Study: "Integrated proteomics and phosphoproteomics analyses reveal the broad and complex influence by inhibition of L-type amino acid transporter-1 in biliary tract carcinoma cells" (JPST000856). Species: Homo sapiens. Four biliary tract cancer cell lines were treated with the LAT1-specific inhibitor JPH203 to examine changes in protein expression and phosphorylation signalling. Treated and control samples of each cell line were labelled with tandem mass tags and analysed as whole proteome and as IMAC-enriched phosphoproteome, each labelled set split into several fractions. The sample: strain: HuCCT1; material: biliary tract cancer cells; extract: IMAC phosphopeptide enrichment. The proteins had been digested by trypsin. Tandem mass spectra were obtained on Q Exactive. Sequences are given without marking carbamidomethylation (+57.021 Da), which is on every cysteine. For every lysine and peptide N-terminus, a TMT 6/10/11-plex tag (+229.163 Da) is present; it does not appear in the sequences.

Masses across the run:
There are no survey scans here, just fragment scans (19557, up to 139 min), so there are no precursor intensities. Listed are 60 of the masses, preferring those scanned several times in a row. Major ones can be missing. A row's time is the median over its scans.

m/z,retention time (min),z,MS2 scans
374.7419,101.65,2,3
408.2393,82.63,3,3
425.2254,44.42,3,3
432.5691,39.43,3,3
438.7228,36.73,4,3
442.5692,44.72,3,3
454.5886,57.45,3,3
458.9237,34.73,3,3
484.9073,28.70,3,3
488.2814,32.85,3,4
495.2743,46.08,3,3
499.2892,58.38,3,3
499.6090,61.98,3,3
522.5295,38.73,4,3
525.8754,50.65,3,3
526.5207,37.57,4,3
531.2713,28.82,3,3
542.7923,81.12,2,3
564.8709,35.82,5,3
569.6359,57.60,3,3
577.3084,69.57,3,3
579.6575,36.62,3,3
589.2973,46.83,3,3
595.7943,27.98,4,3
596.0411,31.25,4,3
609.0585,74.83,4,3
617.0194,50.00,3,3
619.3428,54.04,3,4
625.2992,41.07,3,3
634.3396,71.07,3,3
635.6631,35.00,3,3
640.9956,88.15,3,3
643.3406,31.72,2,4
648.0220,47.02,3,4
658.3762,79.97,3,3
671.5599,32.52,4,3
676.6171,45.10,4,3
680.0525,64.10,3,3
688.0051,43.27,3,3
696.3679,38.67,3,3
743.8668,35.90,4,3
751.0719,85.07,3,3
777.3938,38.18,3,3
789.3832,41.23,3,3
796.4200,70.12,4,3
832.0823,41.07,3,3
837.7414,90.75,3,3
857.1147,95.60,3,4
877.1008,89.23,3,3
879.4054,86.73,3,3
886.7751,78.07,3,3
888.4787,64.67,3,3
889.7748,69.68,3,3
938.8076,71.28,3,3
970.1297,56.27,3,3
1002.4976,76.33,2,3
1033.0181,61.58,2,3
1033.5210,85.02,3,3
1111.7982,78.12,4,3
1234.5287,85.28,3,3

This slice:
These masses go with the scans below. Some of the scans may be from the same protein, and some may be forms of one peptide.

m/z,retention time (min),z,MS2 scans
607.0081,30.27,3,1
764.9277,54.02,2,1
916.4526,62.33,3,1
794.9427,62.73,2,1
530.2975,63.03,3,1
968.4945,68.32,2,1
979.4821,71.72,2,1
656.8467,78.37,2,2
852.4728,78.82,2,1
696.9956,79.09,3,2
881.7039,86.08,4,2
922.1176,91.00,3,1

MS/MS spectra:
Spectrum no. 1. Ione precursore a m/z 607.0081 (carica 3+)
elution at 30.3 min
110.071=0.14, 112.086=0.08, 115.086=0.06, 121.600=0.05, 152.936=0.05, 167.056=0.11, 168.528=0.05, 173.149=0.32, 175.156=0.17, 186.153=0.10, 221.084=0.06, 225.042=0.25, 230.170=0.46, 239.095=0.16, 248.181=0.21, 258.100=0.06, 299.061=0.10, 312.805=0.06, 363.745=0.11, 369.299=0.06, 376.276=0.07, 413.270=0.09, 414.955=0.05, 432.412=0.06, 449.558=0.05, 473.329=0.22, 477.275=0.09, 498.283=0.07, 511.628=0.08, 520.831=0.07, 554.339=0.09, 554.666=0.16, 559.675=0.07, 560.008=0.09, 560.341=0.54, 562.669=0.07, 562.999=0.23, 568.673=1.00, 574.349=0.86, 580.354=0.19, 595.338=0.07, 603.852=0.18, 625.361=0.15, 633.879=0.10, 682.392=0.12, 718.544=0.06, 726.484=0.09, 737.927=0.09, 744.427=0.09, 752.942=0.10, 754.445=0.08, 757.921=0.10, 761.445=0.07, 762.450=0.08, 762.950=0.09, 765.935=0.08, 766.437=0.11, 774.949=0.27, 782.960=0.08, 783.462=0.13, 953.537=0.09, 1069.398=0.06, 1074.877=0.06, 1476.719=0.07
Assignments: 574.349 is parent-H3PO4(3+), 230.170 is intact tag, 473.329 is y2, 625.361 is y9-NH3(2+), 363.745 is y4(2+), 633.879 is y9(2+), 726.484 is y4, 112.086 is imm(R-NH3), 498.283 is b7-H3PO4(2+), 376.276 is y1, 520.831 is y7(2+)
Peptide call: S(+79.97)RPETGRPRPK - high
Source protein: Small ribosomal subunit protein eS10 (RPS10, P46783) (or a close relative)

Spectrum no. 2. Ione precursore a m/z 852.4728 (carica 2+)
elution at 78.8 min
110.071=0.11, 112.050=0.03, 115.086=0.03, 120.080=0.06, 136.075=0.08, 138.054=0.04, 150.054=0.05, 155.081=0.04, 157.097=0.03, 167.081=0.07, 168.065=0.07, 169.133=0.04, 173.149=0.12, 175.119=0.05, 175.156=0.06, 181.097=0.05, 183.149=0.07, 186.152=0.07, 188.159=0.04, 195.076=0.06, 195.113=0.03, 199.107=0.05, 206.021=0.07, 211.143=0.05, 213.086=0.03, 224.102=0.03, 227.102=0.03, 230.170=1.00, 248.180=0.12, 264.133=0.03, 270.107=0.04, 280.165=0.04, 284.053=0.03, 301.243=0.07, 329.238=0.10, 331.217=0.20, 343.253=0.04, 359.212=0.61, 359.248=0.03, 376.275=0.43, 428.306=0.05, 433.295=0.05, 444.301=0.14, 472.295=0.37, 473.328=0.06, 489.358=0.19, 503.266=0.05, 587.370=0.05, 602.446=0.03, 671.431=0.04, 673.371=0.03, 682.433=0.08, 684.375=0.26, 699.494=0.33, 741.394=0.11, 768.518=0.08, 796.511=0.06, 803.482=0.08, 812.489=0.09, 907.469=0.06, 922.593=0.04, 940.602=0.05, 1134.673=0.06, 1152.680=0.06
Assignments: 230.170 is intact tag, 359.212 is b1, 376.275 is y1, 472.295 is b2, 699.494 is y4, 684.375 is b4, 331.217 is a1, 489.358 is y2, 444.301 is a2, 741.394 is b5, 803.482 is parent-H3PO4(2+), 768.518 is y5-H3PO4, 183.149 is internal LP-CO, 907.469 is b7-H3PO4, 1134.673 is y9-H3PO4, 211.143 is internal LP, 155.081 is internal GP, 922.593 is y7-H3PO4, 270.107 is internal PDG, 673.371 is y10(2+), 213.086 is internal PD, 359.248 is y1-NH3, 602.446 is y3
Peptide call: ELPDGPS(+79.97)PLLK - high
Source protein: Cdc42 effector protein 2 (CDC42EP2, O14613)

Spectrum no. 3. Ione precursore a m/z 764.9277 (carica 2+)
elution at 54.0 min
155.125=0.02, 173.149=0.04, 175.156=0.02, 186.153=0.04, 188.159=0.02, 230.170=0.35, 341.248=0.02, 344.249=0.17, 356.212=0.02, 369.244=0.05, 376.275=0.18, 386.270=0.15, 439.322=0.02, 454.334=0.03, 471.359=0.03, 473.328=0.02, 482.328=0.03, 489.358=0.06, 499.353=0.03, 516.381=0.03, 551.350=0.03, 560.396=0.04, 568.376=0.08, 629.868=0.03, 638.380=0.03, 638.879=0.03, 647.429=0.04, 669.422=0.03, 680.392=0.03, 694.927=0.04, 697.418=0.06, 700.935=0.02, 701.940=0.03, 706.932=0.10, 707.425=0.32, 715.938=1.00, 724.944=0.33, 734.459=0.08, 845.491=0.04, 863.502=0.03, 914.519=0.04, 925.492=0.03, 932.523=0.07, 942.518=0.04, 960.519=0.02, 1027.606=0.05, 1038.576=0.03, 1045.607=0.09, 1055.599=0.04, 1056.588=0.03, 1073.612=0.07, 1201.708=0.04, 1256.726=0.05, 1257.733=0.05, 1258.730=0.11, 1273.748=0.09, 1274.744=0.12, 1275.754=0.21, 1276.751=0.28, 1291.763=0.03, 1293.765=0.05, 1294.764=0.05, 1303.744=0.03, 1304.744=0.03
Assignments: 715.938 is parent-H3PO4(2+), 230.170 is intact tag, 376.275 is y1, 386.270 is b1, 1045.607 is y8-H3PO4, 568.376 is b3-H3PO4, 734.459 is y5, 932.523 is y7-H3PO4, 697.418 is b4-H3PO4, 489.358 is y2, 647.429 is y4, 560.396 is y3, 942.518 is b7-H3PO4, 1055.599 is b8-H3PO4, 845.491 is y6-H2O, 863.502 is y6, 499.353 is b2, 482.328 is b2-NH3, 471.359 is a2
Peptide call: RLS(+79.97)ESSALK - high
Source protein: ATPase WRNIP1 (WRNIP1, Q96S55)

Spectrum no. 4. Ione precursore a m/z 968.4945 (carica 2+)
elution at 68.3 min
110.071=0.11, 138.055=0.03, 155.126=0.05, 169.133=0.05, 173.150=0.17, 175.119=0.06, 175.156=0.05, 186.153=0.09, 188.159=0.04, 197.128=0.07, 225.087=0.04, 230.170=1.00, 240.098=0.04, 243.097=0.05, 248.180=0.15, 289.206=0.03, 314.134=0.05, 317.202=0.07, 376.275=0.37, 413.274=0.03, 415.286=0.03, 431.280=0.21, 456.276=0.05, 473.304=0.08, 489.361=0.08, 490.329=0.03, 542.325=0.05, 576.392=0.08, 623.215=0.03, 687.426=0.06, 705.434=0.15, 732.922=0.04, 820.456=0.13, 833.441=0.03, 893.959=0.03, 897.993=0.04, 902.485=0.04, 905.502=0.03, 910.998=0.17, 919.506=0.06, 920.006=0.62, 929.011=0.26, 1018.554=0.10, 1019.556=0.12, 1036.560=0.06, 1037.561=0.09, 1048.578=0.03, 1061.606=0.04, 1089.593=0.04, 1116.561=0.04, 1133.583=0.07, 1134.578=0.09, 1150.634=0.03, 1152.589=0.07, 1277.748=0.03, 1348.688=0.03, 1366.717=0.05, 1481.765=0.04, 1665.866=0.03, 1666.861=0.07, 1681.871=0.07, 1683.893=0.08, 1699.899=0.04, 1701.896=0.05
Assignments: 230.170 is intact tag, 376.275 is y1, 705.434 is y4, 820.456 is y5, 1019.556 is b7-H3PO4 M+1, 1018.554 is b7-H3PO4, 1134.578 is b8-H3PO4 M+1, 473.304 is b2, 489.361 is y2, 576.392 is y3, 1133.583 is b8-H3PO4, 317.202 is b1, 687.426 is y4-H2O, 919.506 is parent-H3PO4(2+), 456.276 is b2-NH3, 542.325 is b3-H3PO4, 1048.578 is y7, 289.206 is a1
Peptide call: SRS(+79.97)FTLDDESLK - medium; SRSFT(+79.97)LDDESLK - very low
Source protein: Proline and serine-rich protein 2 (PROSER2, Q86WR7)

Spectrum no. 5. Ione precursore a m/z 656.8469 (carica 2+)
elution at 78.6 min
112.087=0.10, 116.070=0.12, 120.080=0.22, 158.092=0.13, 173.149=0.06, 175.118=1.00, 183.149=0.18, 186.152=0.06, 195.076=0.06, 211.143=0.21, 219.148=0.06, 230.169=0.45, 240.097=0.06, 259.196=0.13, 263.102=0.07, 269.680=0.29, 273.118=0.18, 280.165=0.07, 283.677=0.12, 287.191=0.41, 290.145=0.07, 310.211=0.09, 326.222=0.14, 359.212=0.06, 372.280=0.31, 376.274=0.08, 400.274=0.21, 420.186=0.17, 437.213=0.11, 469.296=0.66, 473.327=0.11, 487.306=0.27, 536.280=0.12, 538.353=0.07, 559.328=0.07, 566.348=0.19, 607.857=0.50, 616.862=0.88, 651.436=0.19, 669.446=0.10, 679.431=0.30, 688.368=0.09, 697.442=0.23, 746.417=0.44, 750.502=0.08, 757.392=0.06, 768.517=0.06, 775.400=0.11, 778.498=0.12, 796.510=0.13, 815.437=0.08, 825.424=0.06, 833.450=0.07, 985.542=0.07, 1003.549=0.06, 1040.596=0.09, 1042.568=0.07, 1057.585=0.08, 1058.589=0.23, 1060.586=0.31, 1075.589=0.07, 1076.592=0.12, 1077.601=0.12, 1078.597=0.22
Assignments: 175.118 is y1, 469.296 is b3-H3PO4, 607.857 is parent-H3PO4(2+), 230.169 is intact tag, 746.417 is y6, 287.191 is b1, 372.280 is a2, 679.431 is b5-H3PO4, 120.080 is imm(F), 211.143 is internal PI, 400.274 is b2, 566.348 is b4-H3PO4, 183.149 is internal PI-CO, 273.118 is y2-NH3, 420.186 is y3-NH3, 259.196 is a1, 158.092 is y1-NH3, 536.280 is y4, 778.498 is b6-H3PO4, 437.213 is y3, 112.087 is imm(R-NH3), 310.211 is internal PIV, 1040.596 is b8-H3PO4, 815.437 is y7-H3PO4, 290.145 is y2, 263.102 is internal FD
Peptide call: GIS(+79.97)PIVFDR - high
Source protein: YTH domain-containing protein 1 (YTHDC1, Q96MU7)

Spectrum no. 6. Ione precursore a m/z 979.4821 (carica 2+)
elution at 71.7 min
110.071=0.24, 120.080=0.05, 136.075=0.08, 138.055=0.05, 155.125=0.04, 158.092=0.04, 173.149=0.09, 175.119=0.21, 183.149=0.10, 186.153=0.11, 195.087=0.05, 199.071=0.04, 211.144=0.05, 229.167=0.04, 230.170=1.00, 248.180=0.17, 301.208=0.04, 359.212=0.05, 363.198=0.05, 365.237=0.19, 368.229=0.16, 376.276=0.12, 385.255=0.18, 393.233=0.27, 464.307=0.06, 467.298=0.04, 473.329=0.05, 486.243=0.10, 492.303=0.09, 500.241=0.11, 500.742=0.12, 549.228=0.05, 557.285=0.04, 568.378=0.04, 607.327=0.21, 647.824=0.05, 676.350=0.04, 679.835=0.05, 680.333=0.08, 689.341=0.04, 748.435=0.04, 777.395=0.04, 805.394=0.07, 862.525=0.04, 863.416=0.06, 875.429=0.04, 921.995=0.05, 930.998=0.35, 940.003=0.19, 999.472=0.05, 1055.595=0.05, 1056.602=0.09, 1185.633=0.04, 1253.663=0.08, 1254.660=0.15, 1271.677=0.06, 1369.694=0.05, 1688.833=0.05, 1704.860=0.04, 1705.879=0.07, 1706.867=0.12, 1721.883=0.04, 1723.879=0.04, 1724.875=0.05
Assignments: 230.170 is intact tag, 393.233 is b1, 110.071 is imm(H), 175.119 is y1, 607.327 is b3, 365.237 is a1, 385.255 is y3, 368.229 is y3-NH3, 500.742 is b7-H3PO4(2+) M+1, 500.241 is b7-H3PO4(2+), 492.303 is b2, 136.075 is imm(Y), 1253.663 is y11-H3PO4, 805.394 is b5-H3PO4, 464.307 is a2, 999.472 is b7-H3PO4, 549.228 is b7(2+), 1055.595 is y9, 748.435 is y6, 676.350 is b4-H3PO4, 467.298 is y4-NH3, 158.092 is y1-NH3
Peptide call: YVDS(+79.97)EGHLYTVPIR - high
Source protein: Caveolin-1 (CAV1, Q03135)

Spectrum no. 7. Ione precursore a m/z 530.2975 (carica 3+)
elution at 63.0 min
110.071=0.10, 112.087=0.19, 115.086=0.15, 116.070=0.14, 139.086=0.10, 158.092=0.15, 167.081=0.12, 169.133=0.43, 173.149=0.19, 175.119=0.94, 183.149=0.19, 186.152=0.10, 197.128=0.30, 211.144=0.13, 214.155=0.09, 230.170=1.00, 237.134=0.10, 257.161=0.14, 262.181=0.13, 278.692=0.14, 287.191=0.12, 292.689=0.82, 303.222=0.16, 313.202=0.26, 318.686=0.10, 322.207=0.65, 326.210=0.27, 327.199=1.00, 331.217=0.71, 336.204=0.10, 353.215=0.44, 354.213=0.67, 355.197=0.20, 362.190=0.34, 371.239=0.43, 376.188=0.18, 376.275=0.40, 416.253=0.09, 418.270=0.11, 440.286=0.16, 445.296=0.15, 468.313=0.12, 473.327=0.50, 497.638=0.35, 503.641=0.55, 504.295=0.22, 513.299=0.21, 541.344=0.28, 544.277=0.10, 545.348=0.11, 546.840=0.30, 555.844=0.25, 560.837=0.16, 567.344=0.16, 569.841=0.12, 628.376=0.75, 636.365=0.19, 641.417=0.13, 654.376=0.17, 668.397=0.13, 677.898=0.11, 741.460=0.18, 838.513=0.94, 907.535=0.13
Assignments: 327.199 is b4-H3PO4(2+), 230.170 is intact tag, 838.513 is y8, 175.119 is y1, 292.689 is b3(2+), 628.376 is y6, 331.217 is b1, 354.213 is y3-NH3, 169.133 is internal PV-CO, 371.239 is y3, 497.638 is parent-H3PO4(3+), 197.128 is internal PV, 541.344 is y5, 504.295 is b8-H3PO4(2+), 355.197 is internal PLSG, 112.087 is imm(R-NH3), 183.149 is internal PL-CO, 376.188 is b4(2+), 741.460 is y7, 560.837 is b9-H3PO4(2+), 567.344 is b3-NH3, 303.222 is a1, 158.092 is y1-NH3, 257.161 is y2-NH3, 907.535 is y9-H3PO4, 211.144 is internal PL, 544.277 is b8-H2O(2+)
Peptide call: TPRS(+79.97)PLSGIPVR - high
Source protein: Cytospin-B (SPECC1, Q5M775)

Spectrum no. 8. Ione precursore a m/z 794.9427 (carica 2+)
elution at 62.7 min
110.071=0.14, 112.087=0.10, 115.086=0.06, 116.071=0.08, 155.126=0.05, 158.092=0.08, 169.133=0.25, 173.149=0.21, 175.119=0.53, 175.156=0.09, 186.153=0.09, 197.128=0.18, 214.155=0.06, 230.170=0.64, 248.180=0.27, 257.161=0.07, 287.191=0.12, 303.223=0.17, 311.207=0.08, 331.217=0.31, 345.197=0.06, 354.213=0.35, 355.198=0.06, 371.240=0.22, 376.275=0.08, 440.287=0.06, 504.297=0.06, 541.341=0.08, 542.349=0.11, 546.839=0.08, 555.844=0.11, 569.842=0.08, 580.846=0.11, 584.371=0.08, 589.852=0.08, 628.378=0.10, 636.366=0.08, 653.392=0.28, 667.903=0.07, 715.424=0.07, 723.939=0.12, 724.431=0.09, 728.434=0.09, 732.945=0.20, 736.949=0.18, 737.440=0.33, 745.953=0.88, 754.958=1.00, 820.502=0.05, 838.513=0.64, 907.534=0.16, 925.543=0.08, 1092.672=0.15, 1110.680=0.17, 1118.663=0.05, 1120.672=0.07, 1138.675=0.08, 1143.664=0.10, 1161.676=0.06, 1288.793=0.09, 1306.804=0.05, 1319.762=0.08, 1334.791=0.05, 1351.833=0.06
The same neutral mass as scan 7, in a different charge state and at about the same time. Recurring here: that scan's b1, y1, y3, y5, y6 and y8.
Assignments: 745.953 is parent-H3PO4(2+), 838.513 is y8, 230.170 is intact tag, 175.119 is y1, 354.213 is y3-NH3, 331.217 is b1, 653.392 is b4-H3PO4, 169.133 is internal PV-CO, 371.240 is y3, 197.128 is internal PV, 303.223 is a1, 907.534 is y9-H3PO4, 580.846 is y11-H3PO4(2+), 628.378 is y6, 112.087 is imm(R-NH3), 724.431 is y7-NH3, 158.092 is y1-NH3, 584.371 is b3, 541.341 is y5, 1120.672 is b9-H3PO4, 257.161 is y2-NH3, 355.198 is internal PLSG, 504.297 is b8-H3PO4(2+), 820.502 is y8-H2O
Peptide call: TPRS(+79.97)PLSGIPVR - high
Source protein: Cytospin-B (SPECC1, Q5M775)

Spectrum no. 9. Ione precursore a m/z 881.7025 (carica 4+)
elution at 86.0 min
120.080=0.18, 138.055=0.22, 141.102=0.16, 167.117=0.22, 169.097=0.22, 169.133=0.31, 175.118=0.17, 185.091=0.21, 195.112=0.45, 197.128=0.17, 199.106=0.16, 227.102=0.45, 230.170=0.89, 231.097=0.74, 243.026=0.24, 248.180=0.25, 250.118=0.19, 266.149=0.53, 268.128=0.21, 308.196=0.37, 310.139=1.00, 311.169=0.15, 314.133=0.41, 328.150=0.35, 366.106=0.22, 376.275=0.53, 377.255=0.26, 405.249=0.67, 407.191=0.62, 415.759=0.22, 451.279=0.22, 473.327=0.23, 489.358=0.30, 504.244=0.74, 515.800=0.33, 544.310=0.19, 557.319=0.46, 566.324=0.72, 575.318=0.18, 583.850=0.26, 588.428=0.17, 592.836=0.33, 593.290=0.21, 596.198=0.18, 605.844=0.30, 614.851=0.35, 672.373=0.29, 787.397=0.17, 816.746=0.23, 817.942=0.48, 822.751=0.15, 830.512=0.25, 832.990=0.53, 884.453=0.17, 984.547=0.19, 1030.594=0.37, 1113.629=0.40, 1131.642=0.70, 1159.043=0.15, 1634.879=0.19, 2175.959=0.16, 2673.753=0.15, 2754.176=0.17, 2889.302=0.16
Assignments: 310.139 is internal PPD, 230.170 is intact tag, 231.097 is y2, 504.244 is internal PPPPD, 566.324 is b6(2+), 1131.642 is b6, 405.249 is internal PPPL, 407.191 is internal PPPD, 266.149 is internal PPA, 817.942 is b11(2+), 557.319 is b6-H2O(2+), 314.133 is y3-H3PO4, 1113.629 is b6-H2O, 308.196 is internal PPL, 1030.594 is b5, 614.851 is b7(2+), 328.150 is internal ETP, 515.800 is b5(2+), 605.844 is b7-H2O(2+), 830.512 is b3, 451.279 is b4(2+), 366.106 is internal PST(+79.97), 415.759 is b3(2+), 593.290 is internal PPAPET, 1634.879 is b11, 596.198 is y5
Peptide call: KQDAETPPPPDPPAPETLLAPPPLPST(+79.97)PD - fairly high; KQDAETPPPPDPPAPETLLAPPPLPS(+79.97)TPD - very low
Source protein: Proline and serine-rich protein 2 (PROSER2, Q86WR7)

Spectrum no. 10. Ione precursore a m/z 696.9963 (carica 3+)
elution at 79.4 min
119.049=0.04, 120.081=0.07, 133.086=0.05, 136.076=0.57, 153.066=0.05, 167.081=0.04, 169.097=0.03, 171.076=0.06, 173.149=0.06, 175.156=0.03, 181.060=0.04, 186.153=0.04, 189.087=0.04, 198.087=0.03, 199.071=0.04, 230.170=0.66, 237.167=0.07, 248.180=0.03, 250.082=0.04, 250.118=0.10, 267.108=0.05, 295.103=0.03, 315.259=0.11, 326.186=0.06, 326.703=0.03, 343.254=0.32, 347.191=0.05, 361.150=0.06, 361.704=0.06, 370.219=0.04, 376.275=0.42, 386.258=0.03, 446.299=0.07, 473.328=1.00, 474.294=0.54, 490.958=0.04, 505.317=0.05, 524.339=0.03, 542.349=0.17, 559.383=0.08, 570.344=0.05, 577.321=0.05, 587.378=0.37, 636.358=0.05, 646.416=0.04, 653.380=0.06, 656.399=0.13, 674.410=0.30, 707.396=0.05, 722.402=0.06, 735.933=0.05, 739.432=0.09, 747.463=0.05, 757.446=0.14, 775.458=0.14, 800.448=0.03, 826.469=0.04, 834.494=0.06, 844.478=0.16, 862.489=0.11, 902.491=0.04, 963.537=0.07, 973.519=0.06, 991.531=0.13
Assignments: 473.328 is y2, 230.170 is intact tag, 136.076 is imm(Y), 474.294 is b2, 376.275 is y1, 587.378 is b3, 343.254 is b1, 674.410 is b4, 542.349 is y3-H3PO4, 844.478 is b6-H2O, 775.458 is b5, 757.446 is b5-H2O, 656.399 is b4-H2O, 991.531 is b7, 315.259 is a1, 862.489 is b6, 559.383 is a3, 237.167 is y2(2+), 963.537 is a7, 446.299 is a2, 171.076 is internal ST-H2O, 834.494 is a6, 973.519 is b7-H2O, 747.463 is a5, 189.087 is internal ST, 646.416 is a4
Peptide call: LMLSTSEYS(+79.97)QS(+79.97)PK - medium; LMLSTSEY(+79.97)SQS(+79.97)PK - very low
Source protein: TP53-binding protein 1 (TP53BP1, Q12888)

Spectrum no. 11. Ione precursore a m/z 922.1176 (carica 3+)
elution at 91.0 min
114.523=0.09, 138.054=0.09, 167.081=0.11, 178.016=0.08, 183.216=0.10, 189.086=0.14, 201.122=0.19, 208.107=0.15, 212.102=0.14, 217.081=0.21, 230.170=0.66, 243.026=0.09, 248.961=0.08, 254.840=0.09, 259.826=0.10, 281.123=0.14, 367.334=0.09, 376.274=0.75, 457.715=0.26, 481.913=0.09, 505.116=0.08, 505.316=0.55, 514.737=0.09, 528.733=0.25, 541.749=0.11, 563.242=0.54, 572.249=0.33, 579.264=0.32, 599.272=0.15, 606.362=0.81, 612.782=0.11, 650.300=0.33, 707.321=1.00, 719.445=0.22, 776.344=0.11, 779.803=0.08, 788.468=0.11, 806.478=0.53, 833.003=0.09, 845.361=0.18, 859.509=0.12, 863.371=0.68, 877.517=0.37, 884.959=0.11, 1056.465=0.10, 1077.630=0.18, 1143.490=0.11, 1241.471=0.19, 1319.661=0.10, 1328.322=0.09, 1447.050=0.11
Assignments: 606.362 is y3, 376.274 is y1, 230.170 is intact tag, 505.316 is y2, 806.478 is y5, 877.517 is y6, 719.445 is y4, 1241.471 is b10-NH3, 1077.630 is y8, 859.509 is y6-H2O, 788.468 is y5-H2O
Peptide call: CSTAGSS(+79.97)PNSVSELSLASLTEK as its M+1 isotope - low; CSTAGSSPNS(+79.97)VSELSLASLTEK as its M+1 isotope - very low; CSTAGS(+79.97)SPNSVSELSLASLTEK as its M+1 isotope - very low
Source protein: Cytospin-B (SPECC1, Q5M775), if the peptide is right

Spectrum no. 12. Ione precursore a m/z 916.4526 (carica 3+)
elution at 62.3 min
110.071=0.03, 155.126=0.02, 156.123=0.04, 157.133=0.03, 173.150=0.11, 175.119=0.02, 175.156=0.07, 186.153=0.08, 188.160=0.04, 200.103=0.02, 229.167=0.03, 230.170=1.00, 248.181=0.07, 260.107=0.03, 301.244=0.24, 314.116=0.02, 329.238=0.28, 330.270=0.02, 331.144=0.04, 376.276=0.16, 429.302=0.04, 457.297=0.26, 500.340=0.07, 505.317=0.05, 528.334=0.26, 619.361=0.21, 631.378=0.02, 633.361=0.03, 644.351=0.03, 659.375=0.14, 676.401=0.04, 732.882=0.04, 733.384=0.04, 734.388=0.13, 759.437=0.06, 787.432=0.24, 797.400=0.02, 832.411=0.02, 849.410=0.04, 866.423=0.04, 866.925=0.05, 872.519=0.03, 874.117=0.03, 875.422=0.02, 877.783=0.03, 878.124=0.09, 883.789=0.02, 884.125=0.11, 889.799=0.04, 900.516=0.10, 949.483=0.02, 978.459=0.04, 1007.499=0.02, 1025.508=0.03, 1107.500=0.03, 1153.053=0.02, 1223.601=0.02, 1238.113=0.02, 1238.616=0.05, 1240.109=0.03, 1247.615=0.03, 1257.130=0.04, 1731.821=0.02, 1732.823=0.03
Assignments: 230.170 is intact tag, 329.238 is b1, 457.297 is b2, 528.334 is b3, 301.244 is a1, 787.432 is b5, 619.361 is y3, 376.276 is y1, 659.375 is b4, 734.388 is y4, 900.516 is b6, 500.340 is a3, 759.437 is a5, 505.317 is y2, 429.302 is a2, 849.410 is y5, 331.144 is internal QAM, 733.384 is y8(2+) M+1, 978.459 is y6, 732.882 is y8(2+), 1107.500 is y7, 260.107 is internal MQ, 872.519 is a6, 797.400 is y9(2+), 631.378 is a4, 883.789 is parent-H3PO4(3+), 200.103 is internal QA, 875.422 is y11-H3PO4(2+)
Peptide call: VQAMQISS(+79.97)EKEEDDNEK - low; VQAMQIS(+79.97)SEKEEDDNEK - low
Source protein: Protein CDV3 homolog (CDV3, Q9UKY7)

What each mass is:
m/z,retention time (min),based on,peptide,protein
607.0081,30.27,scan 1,S(+79.97)RPETGRPRPK,RPS10 (or a close relative)
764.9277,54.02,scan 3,RLS(+79.97)ESSALK,WRNIP1
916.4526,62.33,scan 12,VQAMQISS(+79.97)EKEEDDNEK (site uncertain),CDV3
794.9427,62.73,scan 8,TPRS(+79.97)PLSGIPVR,SPECC1
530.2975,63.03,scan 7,TPRS(+79.97)PLSGIPVR,SPECC1
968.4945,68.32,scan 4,SRS(+79.97)FTLDDESLK (site uncertain),PROSER2
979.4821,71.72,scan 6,YVDS(+79.97)EGHLYTVPIR,CAV1
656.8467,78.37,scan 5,GIS(+79.97)PIVFDR,YTHDC1
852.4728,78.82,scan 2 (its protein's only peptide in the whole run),ELPDGPS(+79.97)PLLK,CDC42EP2 (rests on one peptide)
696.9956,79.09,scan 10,LMLSTSEYS(+79.97)QS(+79.97)PK (site uncertain),TP53BP1
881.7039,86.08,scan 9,KQDAETPPPPDPPAPETLLAPPPLPST(+79.97)PD (site uncertain),PROSER2
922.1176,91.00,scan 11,CSTAGSS(+79.97)PNSVSELSLASLTEK as its M+1 isotope (uncertain),"SPECC1, if the peptide is right"

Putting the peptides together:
- Scans 4 and 9: 2 peptides of Proline and serine-rich protein 2 (PROSER2, Q86WR7). These scans cover residues 41-52 and 141-169 of its 435 residues.